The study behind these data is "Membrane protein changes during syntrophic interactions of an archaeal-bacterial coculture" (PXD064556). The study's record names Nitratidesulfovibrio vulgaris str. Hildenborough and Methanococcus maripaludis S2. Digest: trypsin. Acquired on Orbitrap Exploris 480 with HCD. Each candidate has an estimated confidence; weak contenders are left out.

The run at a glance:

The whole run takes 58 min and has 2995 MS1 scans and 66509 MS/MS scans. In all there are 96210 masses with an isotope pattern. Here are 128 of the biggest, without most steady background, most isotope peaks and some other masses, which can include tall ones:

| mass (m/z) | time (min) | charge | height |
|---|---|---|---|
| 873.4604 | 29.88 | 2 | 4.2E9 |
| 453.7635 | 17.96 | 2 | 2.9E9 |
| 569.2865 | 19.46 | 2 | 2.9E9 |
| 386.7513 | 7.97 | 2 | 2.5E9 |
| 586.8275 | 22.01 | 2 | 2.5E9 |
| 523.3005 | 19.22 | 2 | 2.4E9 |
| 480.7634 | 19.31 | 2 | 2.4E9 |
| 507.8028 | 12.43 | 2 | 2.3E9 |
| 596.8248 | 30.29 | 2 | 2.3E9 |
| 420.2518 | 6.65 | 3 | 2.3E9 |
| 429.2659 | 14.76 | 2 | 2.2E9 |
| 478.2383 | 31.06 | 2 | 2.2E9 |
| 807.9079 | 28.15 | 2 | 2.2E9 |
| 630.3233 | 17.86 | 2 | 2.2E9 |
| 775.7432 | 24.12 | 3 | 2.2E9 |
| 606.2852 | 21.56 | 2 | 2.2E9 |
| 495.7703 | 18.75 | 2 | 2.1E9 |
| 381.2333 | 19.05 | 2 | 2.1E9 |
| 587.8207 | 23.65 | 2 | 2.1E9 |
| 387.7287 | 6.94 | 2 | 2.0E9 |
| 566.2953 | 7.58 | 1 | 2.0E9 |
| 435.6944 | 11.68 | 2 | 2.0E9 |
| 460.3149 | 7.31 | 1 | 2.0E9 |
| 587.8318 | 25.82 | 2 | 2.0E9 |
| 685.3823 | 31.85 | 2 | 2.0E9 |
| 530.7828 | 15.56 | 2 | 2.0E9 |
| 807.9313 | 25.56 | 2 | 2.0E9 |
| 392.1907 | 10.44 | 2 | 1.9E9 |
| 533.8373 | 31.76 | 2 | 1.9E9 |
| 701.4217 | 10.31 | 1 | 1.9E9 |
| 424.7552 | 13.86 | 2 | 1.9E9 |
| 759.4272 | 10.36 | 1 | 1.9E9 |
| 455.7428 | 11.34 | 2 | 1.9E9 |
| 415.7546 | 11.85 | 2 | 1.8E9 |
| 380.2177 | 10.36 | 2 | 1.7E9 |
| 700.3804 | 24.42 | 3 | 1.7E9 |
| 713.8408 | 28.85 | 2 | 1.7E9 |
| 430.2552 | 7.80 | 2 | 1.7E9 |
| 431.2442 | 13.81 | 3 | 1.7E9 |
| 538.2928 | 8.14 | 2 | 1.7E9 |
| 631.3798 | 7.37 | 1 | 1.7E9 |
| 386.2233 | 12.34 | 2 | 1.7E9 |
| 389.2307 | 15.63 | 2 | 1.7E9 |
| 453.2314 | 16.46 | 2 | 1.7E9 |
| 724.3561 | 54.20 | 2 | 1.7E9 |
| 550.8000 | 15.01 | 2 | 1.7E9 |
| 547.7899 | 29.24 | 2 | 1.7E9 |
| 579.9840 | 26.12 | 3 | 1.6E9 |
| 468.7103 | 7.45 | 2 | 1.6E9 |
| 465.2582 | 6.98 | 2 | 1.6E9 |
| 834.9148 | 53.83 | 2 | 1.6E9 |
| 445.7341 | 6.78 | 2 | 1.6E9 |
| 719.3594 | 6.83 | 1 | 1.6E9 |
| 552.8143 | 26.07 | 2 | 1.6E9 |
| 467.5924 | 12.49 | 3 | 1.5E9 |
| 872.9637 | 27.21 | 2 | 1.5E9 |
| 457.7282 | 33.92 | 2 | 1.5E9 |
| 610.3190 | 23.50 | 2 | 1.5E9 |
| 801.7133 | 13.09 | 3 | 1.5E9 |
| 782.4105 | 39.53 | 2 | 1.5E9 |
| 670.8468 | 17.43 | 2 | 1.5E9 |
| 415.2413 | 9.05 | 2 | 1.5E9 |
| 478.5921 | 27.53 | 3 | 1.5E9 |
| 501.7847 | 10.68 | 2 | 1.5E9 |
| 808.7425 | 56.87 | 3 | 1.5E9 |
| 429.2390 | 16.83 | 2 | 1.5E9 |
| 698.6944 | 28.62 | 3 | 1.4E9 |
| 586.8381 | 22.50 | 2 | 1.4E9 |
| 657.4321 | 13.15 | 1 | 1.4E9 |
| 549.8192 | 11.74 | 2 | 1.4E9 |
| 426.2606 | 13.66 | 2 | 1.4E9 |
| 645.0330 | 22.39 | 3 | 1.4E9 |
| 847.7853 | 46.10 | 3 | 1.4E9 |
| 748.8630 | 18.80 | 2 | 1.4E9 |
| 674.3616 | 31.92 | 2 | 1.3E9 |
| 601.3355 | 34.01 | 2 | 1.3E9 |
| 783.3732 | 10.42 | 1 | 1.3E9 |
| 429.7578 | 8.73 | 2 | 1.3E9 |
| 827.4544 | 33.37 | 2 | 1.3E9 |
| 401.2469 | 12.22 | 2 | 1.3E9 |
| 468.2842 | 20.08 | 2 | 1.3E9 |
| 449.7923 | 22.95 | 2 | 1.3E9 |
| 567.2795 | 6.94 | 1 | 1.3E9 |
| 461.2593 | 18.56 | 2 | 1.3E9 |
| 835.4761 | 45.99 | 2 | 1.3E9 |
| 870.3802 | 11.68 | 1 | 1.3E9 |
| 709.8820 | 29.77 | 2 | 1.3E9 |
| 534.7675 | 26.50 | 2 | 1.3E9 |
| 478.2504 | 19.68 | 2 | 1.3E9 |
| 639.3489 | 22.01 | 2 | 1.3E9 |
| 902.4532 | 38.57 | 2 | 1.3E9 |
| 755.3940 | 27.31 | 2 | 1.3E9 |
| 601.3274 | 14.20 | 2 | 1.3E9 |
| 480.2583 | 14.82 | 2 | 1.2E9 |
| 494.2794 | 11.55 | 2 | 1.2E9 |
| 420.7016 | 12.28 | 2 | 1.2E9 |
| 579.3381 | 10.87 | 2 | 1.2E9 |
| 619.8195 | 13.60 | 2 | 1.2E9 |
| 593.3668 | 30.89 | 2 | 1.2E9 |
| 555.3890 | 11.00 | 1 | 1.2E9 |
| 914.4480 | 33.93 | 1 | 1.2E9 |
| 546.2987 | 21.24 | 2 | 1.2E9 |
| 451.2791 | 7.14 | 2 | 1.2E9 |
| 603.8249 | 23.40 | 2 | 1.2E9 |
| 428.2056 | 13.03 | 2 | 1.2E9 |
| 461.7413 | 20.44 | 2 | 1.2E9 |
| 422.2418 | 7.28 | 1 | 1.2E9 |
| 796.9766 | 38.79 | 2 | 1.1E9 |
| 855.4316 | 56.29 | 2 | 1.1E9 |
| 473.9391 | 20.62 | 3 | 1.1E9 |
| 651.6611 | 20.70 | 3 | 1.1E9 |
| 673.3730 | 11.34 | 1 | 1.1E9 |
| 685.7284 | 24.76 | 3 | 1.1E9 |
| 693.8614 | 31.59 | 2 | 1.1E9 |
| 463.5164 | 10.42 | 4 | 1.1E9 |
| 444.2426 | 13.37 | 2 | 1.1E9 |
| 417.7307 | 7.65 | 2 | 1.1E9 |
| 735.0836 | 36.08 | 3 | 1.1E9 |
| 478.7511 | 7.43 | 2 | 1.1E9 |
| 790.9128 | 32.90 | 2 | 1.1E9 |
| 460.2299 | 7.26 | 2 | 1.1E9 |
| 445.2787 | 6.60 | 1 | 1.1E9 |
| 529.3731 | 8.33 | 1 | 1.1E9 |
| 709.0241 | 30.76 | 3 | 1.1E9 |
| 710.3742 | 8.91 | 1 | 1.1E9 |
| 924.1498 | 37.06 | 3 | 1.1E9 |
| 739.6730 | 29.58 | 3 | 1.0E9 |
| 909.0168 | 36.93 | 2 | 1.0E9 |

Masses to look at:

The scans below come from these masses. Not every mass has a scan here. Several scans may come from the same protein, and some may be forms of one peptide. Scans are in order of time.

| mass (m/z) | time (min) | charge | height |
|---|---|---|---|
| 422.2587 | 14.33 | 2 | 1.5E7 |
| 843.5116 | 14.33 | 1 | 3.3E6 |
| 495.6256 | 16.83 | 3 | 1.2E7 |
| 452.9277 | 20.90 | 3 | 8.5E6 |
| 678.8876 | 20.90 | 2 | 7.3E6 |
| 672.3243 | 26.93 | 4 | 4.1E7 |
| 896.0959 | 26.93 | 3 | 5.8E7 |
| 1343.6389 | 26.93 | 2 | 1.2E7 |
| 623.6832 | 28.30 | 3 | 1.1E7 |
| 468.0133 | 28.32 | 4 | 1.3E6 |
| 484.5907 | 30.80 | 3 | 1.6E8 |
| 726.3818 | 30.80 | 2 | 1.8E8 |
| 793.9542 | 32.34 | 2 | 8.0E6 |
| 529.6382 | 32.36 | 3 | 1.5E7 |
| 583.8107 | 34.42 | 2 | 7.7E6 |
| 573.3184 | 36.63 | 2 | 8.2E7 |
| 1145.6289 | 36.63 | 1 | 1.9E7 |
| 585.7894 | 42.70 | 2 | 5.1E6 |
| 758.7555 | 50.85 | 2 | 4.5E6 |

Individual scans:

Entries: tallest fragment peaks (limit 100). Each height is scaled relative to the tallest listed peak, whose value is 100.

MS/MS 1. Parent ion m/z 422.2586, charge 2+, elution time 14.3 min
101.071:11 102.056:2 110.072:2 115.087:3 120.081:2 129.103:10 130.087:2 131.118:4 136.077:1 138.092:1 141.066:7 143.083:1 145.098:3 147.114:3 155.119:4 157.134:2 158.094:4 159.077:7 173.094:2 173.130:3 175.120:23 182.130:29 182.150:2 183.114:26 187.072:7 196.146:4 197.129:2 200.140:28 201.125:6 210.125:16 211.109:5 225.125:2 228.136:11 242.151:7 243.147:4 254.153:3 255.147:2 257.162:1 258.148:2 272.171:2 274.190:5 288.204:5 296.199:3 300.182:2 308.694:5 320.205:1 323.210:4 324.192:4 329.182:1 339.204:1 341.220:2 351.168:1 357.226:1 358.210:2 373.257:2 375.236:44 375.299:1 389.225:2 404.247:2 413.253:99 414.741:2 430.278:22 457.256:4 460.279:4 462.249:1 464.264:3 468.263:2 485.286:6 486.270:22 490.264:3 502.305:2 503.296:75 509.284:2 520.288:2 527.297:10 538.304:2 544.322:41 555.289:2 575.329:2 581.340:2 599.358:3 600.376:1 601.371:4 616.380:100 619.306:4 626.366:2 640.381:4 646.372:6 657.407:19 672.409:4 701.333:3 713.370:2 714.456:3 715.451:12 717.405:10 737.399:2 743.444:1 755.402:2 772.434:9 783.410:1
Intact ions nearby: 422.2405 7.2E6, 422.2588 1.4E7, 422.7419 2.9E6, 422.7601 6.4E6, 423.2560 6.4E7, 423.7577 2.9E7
Annotation:
175.120 y1 +R
288.204 y2 +L
375.236 y3 +S
503.296 y4 +Q
616.380 y5 +I
308.694 y5^2
715.451 y6 +V
228.136 b2 +QV
341.220 b3 +I
158.094 y1-NH3
357.226 y3-H2O
358.210 y3-NH3
485.286 y4-H2O
486.270 y4-NH3
243.147 y4-H2O^2
599.358 y5-NH3
300.182 y5-NH3^2
210.125 b2-H2O
211.109 b2-NH3
323.210 b3-H2O
324.192 b3-NH3
538.304 b5-H2O
101.071 a1
200.140 a2
413.253 parent-H2O^2
173.130 int SL-CO
183.114 int SL-H2O
201.125 int SL
242.151 int IQ
329.182 int IQS
Best match: QVIQSLR, very high, 99%
From: Uncharacterized protein (DVU_0410, Q72F08, Nitratidesulfovibrio vulgaris)
Likely co-fragmented peptide: ADLNGVVR (2+), giving b2 187.072, y2 274.190, y3 373.257, y4 430.278, y5 544.322, y6 657.407, y7 772.434

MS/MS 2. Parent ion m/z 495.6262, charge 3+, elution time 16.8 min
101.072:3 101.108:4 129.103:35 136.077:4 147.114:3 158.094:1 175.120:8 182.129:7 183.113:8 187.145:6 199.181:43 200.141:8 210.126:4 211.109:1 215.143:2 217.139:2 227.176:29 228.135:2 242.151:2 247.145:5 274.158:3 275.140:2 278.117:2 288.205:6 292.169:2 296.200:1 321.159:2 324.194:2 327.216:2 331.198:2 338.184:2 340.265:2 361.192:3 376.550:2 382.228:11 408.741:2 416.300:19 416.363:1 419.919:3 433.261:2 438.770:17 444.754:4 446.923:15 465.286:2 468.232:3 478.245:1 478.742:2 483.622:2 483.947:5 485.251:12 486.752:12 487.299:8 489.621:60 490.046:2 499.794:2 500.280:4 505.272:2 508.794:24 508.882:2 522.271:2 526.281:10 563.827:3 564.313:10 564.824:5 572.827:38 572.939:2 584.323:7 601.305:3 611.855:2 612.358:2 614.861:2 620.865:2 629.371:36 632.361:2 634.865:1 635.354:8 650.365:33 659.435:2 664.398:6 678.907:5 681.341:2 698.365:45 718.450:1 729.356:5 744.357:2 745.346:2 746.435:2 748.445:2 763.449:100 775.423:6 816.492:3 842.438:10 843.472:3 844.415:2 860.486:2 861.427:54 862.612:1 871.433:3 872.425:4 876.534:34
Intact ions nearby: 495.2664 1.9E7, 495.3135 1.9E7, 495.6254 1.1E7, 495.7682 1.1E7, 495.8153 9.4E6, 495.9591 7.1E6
Annotation:
147.114 y1 +K
416.300 y3 +IR
408.741 y6^2 +RED
465.286 y7^2 +L
508.794 y8^2 +S
572.827 y9^2 +Q
629.371 y10^2 +I
419.919 y10^3
678.907 y11^2 +V
228.135 b2 +QV
129.103 y1-H2O
499.794 y8-H2O^2
500.280 y8-NH3^2
563.827 y9-H2O^2
564.313 y9-NH3^2
620.865 y10-NH3^2
210.126 b2-H2O
211.109 b2-NH3
324.194 b3-NH3
526.281 b9-H2O^2
101.072 a1
200.141 a2
489.621 parent-H2O^3
101.108 Imm-K
Best match: QVIQSLREDIRK, very high, 99%
From: Uncharacterized protein (DVU_0410, Q72F08, Nitratidesulfovibrio vulgaris)

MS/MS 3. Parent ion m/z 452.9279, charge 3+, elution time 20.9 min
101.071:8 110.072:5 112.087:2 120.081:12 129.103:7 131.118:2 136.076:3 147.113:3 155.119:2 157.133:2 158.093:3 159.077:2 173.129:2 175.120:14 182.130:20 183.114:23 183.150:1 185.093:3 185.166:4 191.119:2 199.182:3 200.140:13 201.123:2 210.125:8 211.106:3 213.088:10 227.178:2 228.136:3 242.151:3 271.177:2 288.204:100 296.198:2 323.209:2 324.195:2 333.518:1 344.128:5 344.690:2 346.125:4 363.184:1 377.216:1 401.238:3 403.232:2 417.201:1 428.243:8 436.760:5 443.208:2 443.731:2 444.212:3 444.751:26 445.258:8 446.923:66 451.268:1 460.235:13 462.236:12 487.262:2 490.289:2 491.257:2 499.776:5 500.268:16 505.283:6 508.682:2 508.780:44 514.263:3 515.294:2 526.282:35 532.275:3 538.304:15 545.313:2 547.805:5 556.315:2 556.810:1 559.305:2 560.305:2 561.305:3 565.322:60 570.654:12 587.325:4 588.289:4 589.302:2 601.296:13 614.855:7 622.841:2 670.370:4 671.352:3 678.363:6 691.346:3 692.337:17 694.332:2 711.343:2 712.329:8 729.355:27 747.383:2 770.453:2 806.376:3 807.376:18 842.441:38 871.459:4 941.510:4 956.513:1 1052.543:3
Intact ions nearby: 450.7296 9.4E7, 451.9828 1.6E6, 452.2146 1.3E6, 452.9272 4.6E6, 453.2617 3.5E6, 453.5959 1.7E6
Against scan 2, this peptide measures about 128.09 Da lighter. Recurring here: that scan's b2. Shifted by that mass, divided by the ion's charge: scan 2's y3 to 288.204 (y2 here), y6^2 to 344.690 (y5^2 here), y7^2 to 401.238 (y6^2 here), y8^2 to 444.751 (y7^2 here), y9^2 to 508.780 (y8^2 here).
Annotation:
175.120 y1 +R
288.204 y2 +I
403.232 y3 +D
532.275 y4 +E
344.690 y5^2 +R
401.238 y6^2 +L
444.751 y7^2 +S
508.780 y8^2 +Q
565.322 y9^2 +I
377.216 y9^3
614.855 y10^2 +V
228.136 b2 +QV
556.315 b5 +IQS
158.093 y1-NH3
271.177 y2-NH3
514.263 y4-H2O
670.370 y5-H2O
671.352 y5-NH3
871.459 y7-NH3
499.776 y8-H2O^2
500.268 y8-NH3^2
556.810 y9-NH3^2
210.125 b2-H2O
211.106 b2-NH3
323.209 b3-H2O
324.195 b3-NH3
451.268 b4-H2O
538.304 b5-H2O
1052.543 b9-NH3
526.282 b9-H2O^2
101.071 a1
200.140 a2
446.923 parent-H2O^3
173.129 int SL-CO
183.114 int SL-H2O
201.123 int SL
242.151 int IQ
112.087 Imm-R-NH3
Best match: QVIQSLREDIR, very high, 99%
From: Uncharacterized protein (DVU_0410, Q72F08, Nitratidesulfovibrio vulgaris)

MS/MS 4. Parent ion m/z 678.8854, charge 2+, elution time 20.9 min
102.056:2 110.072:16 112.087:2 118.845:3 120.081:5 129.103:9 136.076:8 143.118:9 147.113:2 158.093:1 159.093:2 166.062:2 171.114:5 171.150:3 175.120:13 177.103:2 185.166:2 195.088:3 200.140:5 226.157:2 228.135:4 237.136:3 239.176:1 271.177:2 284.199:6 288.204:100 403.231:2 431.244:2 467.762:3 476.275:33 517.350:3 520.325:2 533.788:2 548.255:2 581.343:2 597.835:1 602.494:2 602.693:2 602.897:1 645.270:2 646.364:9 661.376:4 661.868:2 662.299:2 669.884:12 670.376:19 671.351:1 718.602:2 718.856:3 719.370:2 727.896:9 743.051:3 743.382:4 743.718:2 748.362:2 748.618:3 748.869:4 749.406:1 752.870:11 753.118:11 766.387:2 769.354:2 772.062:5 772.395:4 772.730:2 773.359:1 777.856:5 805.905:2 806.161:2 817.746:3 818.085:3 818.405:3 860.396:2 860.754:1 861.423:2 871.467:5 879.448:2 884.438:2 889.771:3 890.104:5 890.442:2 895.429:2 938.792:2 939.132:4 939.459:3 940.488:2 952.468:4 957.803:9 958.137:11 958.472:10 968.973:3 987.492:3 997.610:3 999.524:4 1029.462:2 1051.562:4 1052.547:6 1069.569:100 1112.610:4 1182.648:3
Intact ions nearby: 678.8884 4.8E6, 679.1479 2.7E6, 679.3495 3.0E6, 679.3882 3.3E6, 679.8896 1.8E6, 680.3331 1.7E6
Same neutral mass as scan 3, at another charge and at about the same time. The peaks in common include that scan's b2, y1, y2 and y3.
Annotation:
175.120 y1 +R
288.204 y2 +I
403.231 y3 +D
228.135 b2 +QV
1069.569 b9
1182.648 b10 +I
158.093 y1-NH3
271.177 y2-NH3
671.351 y5-NH3
871.467 y7-NH3
999.524 y8-NH3
1112.610 y9-NH3
1051.562 b9-H2O
1052.547 b9-NH3
200.140 a2
669.884 parent-H2O^2
670.376 parent-NH3^2
102.056 Imm-E
112.087 Imm-R-NH3
Best match: QVIQSLREDIR, high, 90%
From: Uncharacterized protein (DVU_0410, Q72F08, Nitratidesulfovibrio vulgaris)

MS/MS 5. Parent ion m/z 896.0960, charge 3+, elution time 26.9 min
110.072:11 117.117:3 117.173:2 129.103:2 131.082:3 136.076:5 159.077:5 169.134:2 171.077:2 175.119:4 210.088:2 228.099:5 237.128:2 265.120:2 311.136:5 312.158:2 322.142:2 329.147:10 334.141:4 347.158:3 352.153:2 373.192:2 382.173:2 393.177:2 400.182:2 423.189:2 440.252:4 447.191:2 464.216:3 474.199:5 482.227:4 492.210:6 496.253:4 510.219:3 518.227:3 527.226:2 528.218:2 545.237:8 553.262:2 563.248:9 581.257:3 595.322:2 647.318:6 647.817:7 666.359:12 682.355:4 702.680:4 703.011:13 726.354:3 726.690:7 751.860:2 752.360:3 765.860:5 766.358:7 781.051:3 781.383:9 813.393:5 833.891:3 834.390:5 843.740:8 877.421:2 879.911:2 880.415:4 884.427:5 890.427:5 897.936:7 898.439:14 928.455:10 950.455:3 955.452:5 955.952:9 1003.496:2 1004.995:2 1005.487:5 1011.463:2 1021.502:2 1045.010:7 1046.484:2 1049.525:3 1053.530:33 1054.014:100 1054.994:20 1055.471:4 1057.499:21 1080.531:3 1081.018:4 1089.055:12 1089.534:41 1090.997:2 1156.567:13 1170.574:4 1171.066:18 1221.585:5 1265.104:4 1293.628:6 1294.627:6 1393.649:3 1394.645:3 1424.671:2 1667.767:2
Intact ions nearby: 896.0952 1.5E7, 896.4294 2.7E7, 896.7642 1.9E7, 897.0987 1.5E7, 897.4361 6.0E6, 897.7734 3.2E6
Annotation:
175.119 y1 +R
496.253 y4 +SYA
595.322 y5 +V
666.359 y6 +A
781.383 y7 +D
928.455 y8 +F
1057.499 y9 +E
1156.567 y10 +V
1293.628 y11 +H
647.318 y11^2
1424.671 y12 +M
833.891 y15^2 +GNA
897.936 y16^2 +K
955.452 y17^2 +D
159.077 b2 +GT
347.158 b4 +ST
510.219 b5 +Y
581.257 b6 +A
1393.649 b14
765.860 b15^2 +H
879.911 b17^2 +VE
1046.484 b20^2 +FDA
228.099 b3-H2O
329.147 b4-H2O
492.210 b5-H2O
563.248 b6-H2O
131.082 a2
482.227 a5
553.262 a6
890.427 parent-NH3^3
312.158 int PVD
322.142 int SYA
334.141 int FDA
352.153 int STY
423.189 int STYA
440.252 int PVDK
110.072 Imm-H
136.076 Imm-Y
647.817 y11^2 M+1
766.358 b15^2 M+1
834.390 y15^2 M+1
898.439 y16^2 M+1
955.952 y17^2 M+1
1294.627 y11 M+1
1394.645 b14 M+1
Best match: GTSTYAPVDKGNAMHVEFDAVSYAR, very high, 99%
From: Heat shock protein, Hsp20 family (DVU_2442, Q729B0, Nitratidesulfovibrio vulgaris)

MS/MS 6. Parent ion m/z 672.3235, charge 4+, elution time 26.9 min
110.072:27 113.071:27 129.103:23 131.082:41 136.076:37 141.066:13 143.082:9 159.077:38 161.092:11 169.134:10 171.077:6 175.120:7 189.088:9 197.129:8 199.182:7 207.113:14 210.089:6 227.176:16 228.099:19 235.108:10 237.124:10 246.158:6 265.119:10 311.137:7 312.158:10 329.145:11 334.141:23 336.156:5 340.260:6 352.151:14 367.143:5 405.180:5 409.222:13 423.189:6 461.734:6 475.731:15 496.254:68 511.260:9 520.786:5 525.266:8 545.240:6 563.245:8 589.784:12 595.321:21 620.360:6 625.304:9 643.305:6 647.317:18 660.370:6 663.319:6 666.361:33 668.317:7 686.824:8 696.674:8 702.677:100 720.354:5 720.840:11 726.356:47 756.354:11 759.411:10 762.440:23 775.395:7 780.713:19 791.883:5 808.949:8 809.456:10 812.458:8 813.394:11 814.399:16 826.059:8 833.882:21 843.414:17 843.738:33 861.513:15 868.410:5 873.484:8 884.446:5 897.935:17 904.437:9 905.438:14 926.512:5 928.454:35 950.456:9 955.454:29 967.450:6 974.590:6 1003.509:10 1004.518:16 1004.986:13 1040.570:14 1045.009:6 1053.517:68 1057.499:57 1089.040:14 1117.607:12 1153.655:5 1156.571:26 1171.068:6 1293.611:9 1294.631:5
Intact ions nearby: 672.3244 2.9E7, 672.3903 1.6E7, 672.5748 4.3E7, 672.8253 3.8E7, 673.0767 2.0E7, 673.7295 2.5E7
Same neutral mass as scan 5, at another charge and at about the same time. Shared peaks include that scan's y6, y8, y9, y10, y11^2, y15^2, y16^2 and y17^2.
Annotation:
175.120 y1 +R
246.158 y2 +A
409.222 y3 +Y
496.254 y4 +S
595.321 y5 +V
666.361 y6 +A
928.454 y8 +FD
1057.499 y9 +E
1156.571 y10 +V
647.317 y11^2 +H
833.882 y15^2
897.935 y16^2 +K
955.454 y17^2 +D
1004.986 y18^2 +V
1053.517 y19^2 +P
702.677 y19^3
1089.040 y20^2 +A
726.356 y20^3
780.713 y21^3 +Y
814.399 y22^3 +T
843.414 y23^3 +S
159.077 b2 +GT
1045.009 y19-NH3^2
141.066 b2-H2O
228.099 b3-H2O
329.145 b4-H2O
563.245 b6-H2O
131.082 a2
161.092 int TS-CO
169.134 int PV-CO
171.077 int TS-H2O
189.088 int TS
197.129 int PV
207.113 int YA-CO
235.108 int YA
237.124 int TY-CO
265.119 int TY
312.158 int PVD
334.141 int FDA
336.156 int TYA
352.151 int STY
423.189 int STYA
110.072 Imm-H
136.076 Imm-Y
Best match: GTSTYAPVDKGNAMHVEFDAVSYAR, very high, 99%
From: Heat shock protein, Hsp20 family (DVU_2442, Q729B0, Nitratidesulfovibrio vulgaris)
Likely co-fragmented peptide: ILIVEDSPSTLR (2+), giving b2 227.176, b3 340.260, y6 660.370, y7 775.395, y8 904.437, y9 1003.509

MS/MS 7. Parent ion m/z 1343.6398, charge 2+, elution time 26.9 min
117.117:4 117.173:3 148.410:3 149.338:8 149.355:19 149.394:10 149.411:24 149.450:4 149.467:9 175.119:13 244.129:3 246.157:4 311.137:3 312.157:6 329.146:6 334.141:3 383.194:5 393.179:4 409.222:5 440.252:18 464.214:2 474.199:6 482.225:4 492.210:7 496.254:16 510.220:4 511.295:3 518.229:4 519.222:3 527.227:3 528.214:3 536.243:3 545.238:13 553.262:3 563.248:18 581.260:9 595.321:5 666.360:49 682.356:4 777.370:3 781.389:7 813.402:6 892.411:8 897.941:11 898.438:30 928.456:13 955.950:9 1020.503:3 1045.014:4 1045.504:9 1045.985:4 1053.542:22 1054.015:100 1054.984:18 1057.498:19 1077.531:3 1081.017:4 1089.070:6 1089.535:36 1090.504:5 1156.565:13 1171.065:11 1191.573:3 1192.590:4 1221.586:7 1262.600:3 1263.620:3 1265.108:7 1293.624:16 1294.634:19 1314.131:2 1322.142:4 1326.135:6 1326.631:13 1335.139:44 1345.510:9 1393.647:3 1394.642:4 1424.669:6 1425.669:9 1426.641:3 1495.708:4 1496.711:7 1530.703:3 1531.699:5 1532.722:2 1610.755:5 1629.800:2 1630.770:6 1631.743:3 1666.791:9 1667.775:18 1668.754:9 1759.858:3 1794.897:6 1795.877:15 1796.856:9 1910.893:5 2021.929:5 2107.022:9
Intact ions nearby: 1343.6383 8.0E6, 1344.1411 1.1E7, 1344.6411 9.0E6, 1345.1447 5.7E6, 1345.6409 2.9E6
The same neutral mass as scan 6, in a different charge state and at about the same time. The peaks in common include scan 6's y3, y4, y5, y6, y8, y9, y10 and y16^2.
Annotation:
175.119 y1 +R
246.157 y2 +A
409.222 y3 +Y
496.254 y4 +S
595.321 y5 +V
666.360 y6 +A
781.389 y7 +D
928.456 y8 +F
1057.498 y9 +E
1156.565 y10 +V
1293.624 y11 +H
1424.669 y12 +M
1495.708 y13 +A
1666.791 y15 +GN
897.941 y16^2 +K
510.220 b5
581.260 b6 +A
777.370 b8 +PV
892.411 b9 +D
1020.503 b10 +K
1077.531 b11 +G
1191.573 b12 +N
1262.600 b13 +A
1393.647 b14 +M
1530.703 b15 +H
1629.800 b16 +V
1045.014 y19-NH3^2
329.146 b4-H2O
492.210 b5-H2O
563.248 b6-H2O
482.225 a5
553.262 a6
1335.139 parent-NH3^2
312.157 int PVD
334.141 int FDA
383.194 int APVD
440.252 int PVDK
1294.634 y11 M+1
1394.642 b14 M+1
1425.669 y12 M+1
1531.699 b15 M+1
Best match: GTSTYAPVDKGNAMHVEFDAVSYAR, very high, 99%
From: Heat shock protein, Hsp20 family (DVU_2442, Q729B0, Nitratidesulfovibrio vulgaris)

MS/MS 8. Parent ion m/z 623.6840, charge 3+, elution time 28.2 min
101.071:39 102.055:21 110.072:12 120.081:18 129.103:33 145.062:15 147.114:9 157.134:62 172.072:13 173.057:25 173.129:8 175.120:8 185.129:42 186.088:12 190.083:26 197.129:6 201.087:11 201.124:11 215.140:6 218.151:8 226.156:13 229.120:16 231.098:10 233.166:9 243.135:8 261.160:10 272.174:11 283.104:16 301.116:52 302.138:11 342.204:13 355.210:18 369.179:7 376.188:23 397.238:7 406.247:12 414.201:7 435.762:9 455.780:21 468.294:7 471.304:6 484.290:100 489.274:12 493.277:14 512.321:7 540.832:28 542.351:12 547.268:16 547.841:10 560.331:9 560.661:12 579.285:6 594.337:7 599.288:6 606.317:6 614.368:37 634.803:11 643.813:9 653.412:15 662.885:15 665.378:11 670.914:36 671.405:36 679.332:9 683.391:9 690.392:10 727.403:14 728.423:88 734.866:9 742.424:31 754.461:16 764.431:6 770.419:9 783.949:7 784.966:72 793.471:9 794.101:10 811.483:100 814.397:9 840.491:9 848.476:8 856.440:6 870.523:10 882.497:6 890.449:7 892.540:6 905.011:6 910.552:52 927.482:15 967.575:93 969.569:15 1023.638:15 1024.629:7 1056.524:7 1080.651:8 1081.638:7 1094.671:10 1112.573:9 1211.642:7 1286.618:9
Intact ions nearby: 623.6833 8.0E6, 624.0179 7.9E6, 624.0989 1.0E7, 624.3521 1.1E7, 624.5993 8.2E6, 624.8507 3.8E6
Annotation:
175.120 y1 +R
272.174 y2 +P
471.304 y4 +AK
742.424 y7 +AEA
870.523 y8 +K
435.762 y8^2
967.575 y9 +P
484.290 y9^2
1080.651 y10 +L
540.832 y10^2
614.368 y11^2 +F
670.914 y12^2 +L
728.423 y13^2 +D
784.966 y14^2 +L
173.057 b2 +DG
301.116 b3 +Q
414.201 b4 +L
283.104 b3-H2O
145.062 a2
342.204 int LDL
376.188 int DLF
489.274 int LDLF
101.071 Imm-Q
102.055 Imm-E
120.081 Imm-F
Best match: DGQLDLFLPKAEAAKPR, very high, 99%
From: Heat shock protein, Hsp20 family (DVU_2442, Q729B0, Nitratidesulfovibrio vulgaris)

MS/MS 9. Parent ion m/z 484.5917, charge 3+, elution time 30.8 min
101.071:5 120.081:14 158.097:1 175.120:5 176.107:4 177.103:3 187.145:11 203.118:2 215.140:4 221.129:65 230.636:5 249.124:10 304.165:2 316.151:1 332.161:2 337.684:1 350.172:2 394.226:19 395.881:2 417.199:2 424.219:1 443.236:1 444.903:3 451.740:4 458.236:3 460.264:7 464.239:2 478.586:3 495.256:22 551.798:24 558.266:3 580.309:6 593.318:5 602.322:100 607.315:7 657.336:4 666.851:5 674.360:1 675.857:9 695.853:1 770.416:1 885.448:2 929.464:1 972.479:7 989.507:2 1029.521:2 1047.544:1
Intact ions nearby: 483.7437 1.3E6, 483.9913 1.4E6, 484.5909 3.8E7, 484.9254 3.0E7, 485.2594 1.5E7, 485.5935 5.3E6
Annotation:
175.120 y1 +R
304.165 y2 +E
460.264 y3 +R
230.636 y3^2
674.360 y5 +VD
337.684 y5^2
394.226 y6^2 +I
451.740 y7^2 +D
989.507 y8 +S
495.256 y8^2
551.798 y9^2 +L
602.322 y10^2 +T
675.857 y11^2 +F
249.124 b2 +TF
350.172 b3 +T
443.236 y3-NH3
558.266 y4-NH3
657.336 y5-NH3
770.416 y6-NH3
885.448 y7-NH3
972.479 y8-NH3
593.318 y10-H2O^2
666.851 y11-H2O^2
332.161 b3-H2O
221.129 a2
478.586 parent-H2O^3
187.145 int TL-CO
215.140 int TL
316.151 int LSD
417.199 int TLSD
120.081 Imm-F
Best match: TFTLSDIVDRER, very high, 99%
From: Heat shock protein, Hsp20 family (DVU_2442, Q729B0, Nitratidesulfovibrio vulgaris)

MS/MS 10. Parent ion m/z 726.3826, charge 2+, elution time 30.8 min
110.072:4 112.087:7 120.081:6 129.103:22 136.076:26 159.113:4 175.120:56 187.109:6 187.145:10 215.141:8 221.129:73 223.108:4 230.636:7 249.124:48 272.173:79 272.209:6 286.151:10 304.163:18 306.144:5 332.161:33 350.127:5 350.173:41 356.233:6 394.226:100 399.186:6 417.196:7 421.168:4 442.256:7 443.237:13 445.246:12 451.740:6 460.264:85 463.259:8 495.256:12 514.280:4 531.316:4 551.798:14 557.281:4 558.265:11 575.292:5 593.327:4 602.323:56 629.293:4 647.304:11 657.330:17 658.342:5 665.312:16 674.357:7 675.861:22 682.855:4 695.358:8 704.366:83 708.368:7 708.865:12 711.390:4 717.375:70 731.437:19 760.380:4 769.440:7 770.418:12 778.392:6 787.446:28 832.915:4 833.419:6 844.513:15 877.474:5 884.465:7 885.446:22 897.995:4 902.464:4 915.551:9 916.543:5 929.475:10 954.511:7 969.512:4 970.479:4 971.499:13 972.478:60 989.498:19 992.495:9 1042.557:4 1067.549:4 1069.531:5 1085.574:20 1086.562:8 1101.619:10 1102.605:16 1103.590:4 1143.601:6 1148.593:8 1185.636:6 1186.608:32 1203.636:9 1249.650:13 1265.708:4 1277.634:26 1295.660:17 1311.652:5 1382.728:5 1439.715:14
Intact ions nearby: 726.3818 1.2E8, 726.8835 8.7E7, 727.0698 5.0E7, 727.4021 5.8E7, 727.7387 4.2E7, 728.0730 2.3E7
Same neutral mass as scan 9, in a different charge state and at about the same time. The peaks in common include that scan's y5, y6^2, y7^2, y8, y8^2, y9^2, y10^2 and y11^2.
Annotation:
175.120 y1 +R
304.163 y2 +E
460.264 y3 +R
575.292 y4 +D
674.357 y5 +V
787.446 y6 +I
394.226 y6^2
902.464 y7 +D
451.740 y7^2
989.498 y8 +S
495.256 y8^2
1102.605 y9 +L
551.798 y9^2
1203.636 y10 +T
602.323 y10^2
675.861 y11^2 +F
249.124 b2 +TF
350.173 b3 +T
463.259 b4 +L
665.312 b6 +SD
778.392 b7 +I
877.474 b8 +V
992.495 b9 +D
1148.593 b10 +R
1277.634 b11 +E
286.151 y2-H2O
442.256 y3-H2O
443.237 y3-NH3
557.281 y4-H2O
558.265 y4-NH3
657.330 y5-NH3
769.440 y6-H2O
770.418 y6-NH3
884.465 y7-H2O
885.446 y7-NH3
971.499 y8-H2O
972.478 y8-NH3
1085.574 y9-NH3
1185.636 y10-H2O
1186.608 y10-NH3
332.161 b3-H2O
445.246 b4-H2O
647.304 b6-H2O
760.380 b7-H2O
221.129 a2
1249.650 a11
717.375 parent-H2O^2
187.145 int TL-CO
215.141 int TL
112.087 Imm-R-NH3
120.081 Imm-F
Best match: TFTLSDIVDRER, very high, 99%
From: Heat shock protein, Hsp20 family (DVU_2442, Q729B0, Nitratidesulfovibrio vulgaris)
Likely co-fragmented peptide: VSYGEAITVEALAK (2+), giving b2 187.109, y5 531.316, y7 731.437, y8 844.513, y9 915.551, y11 1101.619

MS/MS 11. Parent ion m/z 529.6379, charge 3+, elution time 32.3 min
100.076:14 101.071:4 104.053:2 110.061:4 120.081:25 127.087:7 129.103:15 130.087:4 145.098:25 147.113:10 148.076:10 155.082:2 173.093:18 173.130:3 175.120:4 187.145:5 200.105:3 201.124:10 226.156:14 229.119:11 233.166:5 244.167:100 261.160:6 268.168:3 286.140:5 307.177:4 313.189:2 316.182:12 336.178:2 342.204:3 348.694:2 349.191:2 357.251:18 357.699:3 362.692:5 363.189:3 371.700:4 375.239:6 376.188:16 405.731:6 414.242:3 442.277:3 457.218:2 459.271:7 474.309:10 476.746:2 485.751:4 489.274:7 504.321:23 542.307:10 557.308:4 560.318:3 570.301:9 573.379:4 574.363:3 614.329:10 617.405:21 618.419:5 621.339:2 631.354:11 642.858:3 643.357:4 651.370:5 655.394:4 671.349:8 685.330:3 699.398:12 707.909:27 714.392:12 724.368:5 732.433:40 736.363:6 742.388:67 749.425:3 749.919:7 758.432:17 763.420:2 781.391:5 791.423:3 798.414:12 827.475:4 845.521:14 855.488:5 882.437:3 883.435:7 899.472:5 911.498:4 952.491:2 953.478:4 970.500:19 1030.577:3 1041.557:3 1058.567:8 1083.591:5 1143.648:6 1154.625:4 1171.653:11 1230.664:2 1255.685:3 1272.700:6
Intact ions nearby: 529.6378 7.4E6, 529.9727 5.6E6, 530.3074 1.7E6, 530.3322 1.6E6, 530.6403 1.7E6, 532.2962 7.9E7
Annotation:
147.113 y1 +K
244.167 y2 +P
357.251 y3 +L
504.321 y4 +F
617.405 y5 +L
732.433 y6 +D
845.521 y7 +L
651.370 y11^2
707.909 y12^2 +L
758.432 y13^2 +T
173.093 b2 +AT
442.277 b4 +LR
557.308 b5 +D
614.329 b6 +G
742.388 b7 +Q
371.700 b7^2
970.500 b9 +LD
485.751 b9^2
1083.591 b10 +L
1230.664 b11 +F
129.103 y1-H2O
130.087 y1-NH3
226.156 y2-H2O
642.858 y11-NH3^2
699.398 y12-NH3^2
749.425 y13-H2O^2
749.919 y13-NH3^2
155.082 b2-H2O
268.168 b3-H2O
362.692 b7-H2O^2
363.189 b7-NH3^2
952.491 b9-H2O
953.478 b9-NH3
476.746 b9-H2O^2
145.098 a2
714.392 a7
201.124 int LD-CO
229.119 int LD
233.166 int LF-CO
261.160 int LF
342.204 int LDL
376.188 int DLF
457.218 int RDGQ
489.274 int LDLF
101.071 Imm-Q
120.081 Imm-F
643.357 y11-NH3^2 M+1
Best match: ATLRDGQLDLFLPK, very high, 99%
From: Heat shock protein, Hsp20 family (DVU_2442, Q729B0, Nitratidesulfovibrio vulgaris)

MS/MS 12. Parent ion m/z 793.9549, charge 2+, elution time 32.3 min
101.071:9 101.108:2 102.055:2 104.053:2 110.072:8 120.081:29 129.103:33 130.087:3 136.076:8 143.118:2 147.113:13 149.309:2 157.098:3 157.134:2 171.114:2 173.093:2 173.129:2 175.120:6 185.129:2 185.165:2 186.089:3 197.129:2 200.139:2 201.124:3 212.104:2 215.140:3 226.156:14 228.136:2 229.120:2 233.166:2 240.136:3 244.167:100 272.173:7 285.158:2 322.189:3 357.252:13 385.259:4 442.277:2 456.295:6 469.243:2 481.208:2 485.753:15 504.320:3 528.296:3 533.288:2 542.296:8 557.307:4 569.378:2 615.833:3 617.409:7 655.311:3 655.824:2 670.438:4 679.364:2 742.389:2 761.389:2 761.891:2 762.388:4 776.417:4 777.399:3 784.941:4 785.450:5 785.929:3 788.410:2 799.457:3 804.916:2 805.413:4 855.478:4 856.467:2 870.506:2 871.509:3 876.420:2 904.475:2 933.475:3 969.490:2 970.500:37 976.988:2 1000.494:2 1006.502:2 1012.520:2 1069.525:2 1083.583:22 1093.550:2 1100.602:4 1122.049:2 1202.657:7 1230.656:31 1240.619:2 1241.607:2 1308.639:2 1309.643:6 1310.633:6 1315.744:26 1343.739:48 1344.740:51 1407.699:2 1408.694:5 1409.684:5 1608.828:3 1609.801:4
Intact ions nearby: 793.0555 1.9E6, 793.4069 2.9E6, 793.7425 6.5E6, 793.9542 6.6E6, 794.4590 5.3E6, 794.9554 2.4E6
Same neutral mass as scan 11, in a different charge state and at about the same time. The peaks in common include that scan's b9^2, b10, b11, y1, y2, y3, y4 and y5.
Annotation:
147.113 y1 +K
244.167 y2 +P
357.252 y3 +L
504.320 y4 +F
617.409 y5 +L
173.093 b2 +AT
442.277 b4 +LR
557.307 b5 +D
742.389 b7 +GQ
855.478 b8 +L
970.500 b9 +D
485.753 b9^2
1083.583 b10 +L
542.296 b10^2
1230.656 b11 +F
615.833 b11^2
1343.739 b12 +L
129.103 y1-H2O
130.087 y1-NH3
226.156 y2-H2O
533.288 b10-H2O^2
1202.657 a11
1315.744 a12
784.941 parent-H2O^2
186.089 int GQ
197.129 int TL-H2O
201.124 int LD-CO
215.140 int TL
229.120 int LD
101.071 Imm-Q
101.108 Imm-K
120.081 Imm-F
785.450 parent-H2O^2 M+1
1344.740 b12 M+1
Best match: ATLRDGQLDLFLPK, very high, 99%
From: Heat shock protein, Hsp20 family (DVU_2442, Q729B0, Nitratidesulfovibrio vulgaris)

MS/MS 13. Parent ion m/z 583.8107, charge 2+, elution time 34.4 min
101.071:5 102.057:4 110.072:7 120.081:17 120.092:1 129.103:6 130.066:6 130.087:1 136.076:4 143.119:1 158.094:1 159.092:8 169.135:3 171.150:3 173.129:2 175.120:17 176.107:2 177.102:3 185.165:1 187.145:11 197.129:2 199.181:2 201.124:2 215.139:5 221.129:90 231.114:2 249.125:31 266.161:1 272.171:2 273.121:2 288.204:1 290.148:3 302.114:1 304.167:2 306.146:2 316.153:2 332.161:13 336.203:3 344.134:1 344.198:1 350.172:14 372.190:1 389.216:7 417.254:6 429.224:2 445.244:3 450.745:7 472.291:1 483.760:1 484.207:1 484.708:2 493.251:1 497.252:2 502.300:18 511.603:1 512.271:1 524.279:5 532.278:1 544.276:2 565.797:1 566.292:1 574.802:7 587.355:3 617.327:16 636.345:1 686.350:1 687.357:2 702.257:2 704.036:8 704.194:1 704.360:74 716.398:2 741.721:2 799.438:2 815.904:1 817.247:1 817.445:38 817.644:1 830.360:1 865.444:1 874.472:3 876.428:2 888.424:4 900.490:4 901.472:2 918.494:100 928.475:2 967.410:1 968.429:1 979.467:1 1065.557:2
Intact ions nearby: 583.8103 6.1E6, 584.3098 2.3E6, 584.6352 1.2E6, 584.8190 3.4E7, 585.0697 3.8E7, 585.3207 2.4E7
Relative to scan 10, this peptide measures about 285.14 Da lighter. Recurring here: scan 10's b2, b3 and y1. Shifted by that mass: scan 10's y4 to 290.148 (y2 here), y5 to 389.216 (y3 here), y6 to 502.300 (y4 here), y7 to 617.327 (y5 here), y8 to 704.360 (y6 here).
Annotation:
175.120 y1 +R
290.148 y2 +D
389.216 y3 +V
502.300 y4 +I
617.327 y5 +D
704.360 y6 +S
817.445 y7 +L
918.494 y8 +T
1065.557 y9 +F
249.125 b2 +TF
350.172 b3 +T
158.094 y1-NH3
273.121 y2-NH3
372.190 y3-NH3
686.350 y6-H2O
799.438 y7-H2O
900.490 y8-H2O
901.472 y8-NH3
450.745 y8-H2O^2
524.279 y9-H2O^2
231.114 b2-H2O
332.161 b3-H2O
445.244 b4-H2O
532.278 b5-H2O
221.129 a2
574.802 parent-H2O^2
173.129 int LS-CO
187.145 int TL-CO
197.129 int TL-H2O
201.124 int LS
215.139 int TL
316.153 int LSD
120.081 Imm-F
Best match: TFTLSDIVDR, very high, 99%
From: Heat shock protein, Hsp20 family (DVU_2442, Q729B0, Nitratidesulfovibrio vulgaris)

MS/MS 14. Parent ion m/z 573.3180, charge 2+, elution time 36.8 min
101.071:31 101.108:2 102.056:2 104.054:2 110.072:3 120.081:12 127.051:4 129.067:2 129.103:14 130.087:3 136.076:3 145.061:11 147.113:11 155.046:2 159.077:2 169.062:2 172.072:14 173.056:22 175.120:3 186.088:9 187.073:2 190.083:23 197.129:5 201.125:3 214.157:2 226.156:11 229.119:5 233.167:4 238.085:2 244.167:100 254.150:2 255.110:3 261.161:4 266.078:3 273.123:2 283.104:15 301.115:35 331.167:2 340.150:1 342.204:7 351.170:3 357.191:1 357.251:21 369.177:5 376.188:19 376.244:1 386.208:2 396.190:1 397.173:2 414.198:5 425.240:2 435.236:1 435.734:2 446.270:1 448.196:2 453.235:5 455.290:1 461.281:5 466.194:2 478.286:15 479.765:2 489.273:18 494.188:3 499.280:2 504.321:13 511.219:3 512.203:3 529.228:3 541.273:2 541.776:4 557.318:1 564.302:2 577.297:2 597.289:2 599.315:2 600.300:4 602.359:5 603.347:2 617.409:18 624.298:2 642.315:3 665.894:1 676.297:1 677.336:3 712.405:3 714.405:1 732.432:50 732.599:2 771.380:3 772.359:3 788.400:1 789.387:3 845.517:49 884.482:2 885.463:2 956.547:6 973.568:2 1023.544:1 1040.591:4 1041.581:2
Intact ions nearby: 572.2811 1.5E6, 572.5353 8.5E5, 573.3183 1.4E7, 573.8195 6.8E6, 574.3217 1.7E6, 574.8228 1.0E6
Compared with scan 11, the neutral mass is about 441.27 Da lighter. Recurring here: that scan's y1, y2, y3, y4, y5, y6 and y7. Shifted by that mass: scan 11's b6 to 173.056 (b2 here), b7 to 301.115 (b3 here), b9 to 529.228 (b5 here), b10 to 642.315 (b6 here), b11 to 789.387 (b7 here).
Annotation:
147.113 y1 +K
244.167 y2 +P
357.251 y3 +L
504.321 y4 +F
617.409 y5 +L
732.432 y6 +D
845.517 y7 +L
973.568 y8 +Q
173.056 b2 +DG
301.115 b3 +Q
414.198 b4 +L
529.228 b5 +D
642.315 b6 +L
789.387 b7 +F
129.103 y1-H2O
130.087 y1-NH3
226.156 y2-H2O
956.547 y8-NH3
478.286 y8-H2O^2
155.046 b2-H2O
283.104 b3-H2O
396.190 b4-H2O
397.173 b4-NH3
511.219 b5-H2O
512.203 b5-NH3
624.298 b6-H2O
772.359 b7-NH3
145.061 a2
273.123 a3
386.208 a4
186.088 int GQ
201.125 int LD-CO
229.119 int LD
233.167 int LF-CO
261.161 int LF
342.204 int LDL
376.188 int DLF
489.273 int LDLF
101.071 Imm-Q
101.108 Imm-K
120.081 Imm-F
Best match: DGQLDLFLPK, very high, 99%
From: Heat shock protein, Hsp20 family (DVU_2442, Q729B0, Nitratidesulfovibrio vulgaris)

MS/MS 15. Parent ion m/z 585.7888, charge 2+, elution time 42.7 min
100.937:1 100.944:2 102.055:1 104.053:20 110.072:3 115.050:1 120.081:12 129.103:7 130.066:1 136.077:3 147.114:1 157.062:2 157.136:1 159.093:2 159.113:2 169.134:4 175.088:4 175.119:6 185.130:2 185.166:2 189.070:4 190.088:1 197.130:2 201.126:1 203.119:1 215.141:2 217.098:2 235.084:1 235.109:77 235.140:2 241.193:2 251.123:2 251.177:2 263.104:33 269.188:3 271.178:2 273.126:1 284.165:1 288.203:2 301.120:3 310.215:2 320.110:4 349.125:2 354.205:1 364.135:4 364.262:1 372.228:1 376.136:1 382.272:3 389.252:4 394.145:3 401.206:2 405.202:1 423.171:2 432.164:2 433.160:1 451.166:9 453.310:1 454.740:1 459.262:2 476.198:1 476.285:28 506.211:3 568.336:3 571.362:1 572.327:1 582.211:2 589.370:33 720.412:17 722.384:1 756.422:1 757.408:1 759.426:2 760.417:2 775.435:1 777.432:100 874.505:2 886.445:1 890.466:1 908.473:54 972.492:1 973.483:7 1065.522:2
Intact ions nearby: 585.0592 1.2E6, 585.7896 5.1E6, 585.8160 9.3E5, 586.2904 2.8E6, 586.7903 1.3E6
Annotation:
175.119 y1 +R
288.203 y2 +L
389.252 y3 +T
476.285 y4 +S
589.370 y5 +I
720.412 y6 +M
777.432 y7 +G
908.473 y8 +M
454.740 y8^2
263.104 b2 +DF
394.145 b3 +M
451.166 b4 +G
582.211 b5 +M
271.178 y2-NH3
372.228 y3-NH3
459.262 y4-NH3
571.362 y5-H2O
759.426 y7-H2O
890.466 y8-H2O
376.136 b3-H2O
433.160 b4-H2O
235.109 a2
423.171 a4
189.070 int MG
197.130 int TL-H2O
201.126 int IS
215.141 int TL
320.110 int MGM
104.053 Imm-M
120.081 Imm-F
Best match: DFMGMISTLR, very high, 99%
From: Uncharacterized protein (DVU_0410, Q72F08, Nitratidesulfovibrio vulgaris)

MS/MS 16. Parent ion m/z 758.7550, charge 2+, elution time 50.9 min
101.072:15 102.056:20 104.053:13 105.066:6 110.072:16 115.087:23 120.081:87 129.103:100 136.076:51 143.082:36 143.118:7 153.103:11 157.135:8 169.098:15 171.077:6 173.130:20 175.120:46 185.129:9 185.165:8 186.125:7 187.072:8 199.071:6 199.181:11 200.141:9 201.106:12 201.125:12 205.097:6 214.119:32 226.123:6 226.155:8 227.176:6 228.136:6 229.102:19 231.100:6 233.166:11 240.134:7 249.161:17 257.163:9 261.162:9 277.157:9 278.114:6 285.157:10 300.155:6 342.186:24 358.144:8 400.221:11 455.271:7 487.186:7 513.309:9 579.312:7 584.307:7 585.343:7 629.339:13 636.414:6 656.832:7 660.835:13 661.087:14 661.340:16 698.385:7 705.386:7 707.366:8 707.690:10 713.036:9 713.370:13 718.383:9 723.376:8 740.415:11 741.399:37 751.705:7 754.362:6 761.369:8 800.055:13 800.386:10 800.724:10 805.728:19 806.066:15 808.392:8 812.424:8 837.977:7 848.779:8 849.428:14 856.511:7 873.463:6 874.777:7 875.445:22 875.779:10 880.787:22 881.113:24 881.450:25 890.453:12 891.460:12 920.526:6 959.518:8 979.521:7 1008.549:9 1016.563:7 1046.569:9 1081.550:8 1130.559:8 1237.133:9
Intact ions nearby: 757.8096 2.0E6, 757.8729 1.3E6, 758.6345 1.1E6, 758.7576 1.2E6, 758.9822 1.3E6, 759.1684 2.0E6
Annotation: none
Best match: unassigned

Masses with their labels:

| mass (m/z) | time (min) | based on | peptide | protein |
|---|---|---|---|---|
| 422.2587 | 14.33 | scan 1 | QVIQSLR | Uncharacterized protein (Q72F08) |
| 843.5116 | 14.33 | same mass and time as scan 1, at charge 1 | QVIQSLR | Uncharacterized protein (Q72F08) |
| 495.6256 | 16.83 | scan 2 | QVIQSLREDIRK | Uncharacterized protein (Q72F08) |
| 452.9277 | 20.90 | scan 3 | QVIQSLREDIR | Uncharacterized protein (Q72F08) |
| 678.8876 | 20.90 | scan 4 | QVIQSLREDIR | Uncharacterized protein (Q72F08) |
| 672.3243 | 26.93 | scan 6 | GTSTYAPVDKGNAMHVEFDAVSYAR | Heat shock protein, Hsp20 family (Q729B0) |
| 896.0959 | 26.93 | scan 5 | GTSTYAPVDKGNAMHVEFDAVSYAR | Heat shock protein, Hsp20 family (Q729B0) |
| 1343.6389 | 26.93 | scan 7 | GTSTYAPVDKGNAMHVEFDAVSYAR | Heat shock protein, Hsp20 family (Q729B0) |
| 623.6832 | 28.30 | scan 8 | DGQLDLFLPKAEAAKPR | Heat shock protein, Hsp20 family (Q729B0) |
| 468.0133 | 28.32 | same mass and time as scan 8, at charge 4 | DGQLDLFLPKAEAAKPR | Heat shock protein, Hsp20 family (Q729B0) |
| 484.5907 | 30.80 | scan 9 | TFTLSDIVDRER | Heat shock protein, Hsp20 family (Q729B0) |
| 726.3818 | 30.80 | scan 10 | TFTLSDIVDRER | Heat shock protein, Hsp20 family (Q729B0) |
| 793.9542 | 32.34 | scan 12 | ATLRDGQLDLFLPK | Heat shock protein, Hsp20 family (Q729B0) |
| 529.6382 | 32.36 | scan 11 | ATLRDGQLDLFLPK | Heat shock protein, Hsp20 family (Q729B0) |
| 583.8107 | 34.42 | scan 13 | TFTLSDIVDR | Heat shock protein, Hsp20 family (Q729B0) |
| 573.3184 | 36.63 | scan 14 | DGQLDLFLPK | Heat shock protein, Hsp20 family (Q729B0) |
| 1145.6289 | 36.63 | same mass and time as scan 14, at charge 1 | DGQLDLFLPK | Heat shock protein, Hsp20 family (Q729B0) |
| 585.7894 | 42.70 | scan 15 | DFMGMISTLR | Uncharacterized protein (Q72F08) |
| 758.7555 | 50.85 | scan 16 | no label | - |

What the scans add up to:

- Scans 1, 2, 3, 4 and 15: 4 peptides of Uncharacterized protein (DVU_0410, Q72F08, Nitratidesulfovibrio vulgaris). These scans cover residues 123-132 and 186-197 of its 201 residues.
- Scans 5, 6, 7, 8, 9, 10, 11, 12, 13 and 14: 6 peptides of Heat shock protein, Hsp20 family (DVU_2442, Q729B0, Nitratidesulfovibrio vulgaris). These scans cover residues 51-87 and 90-110 of its 117 residues.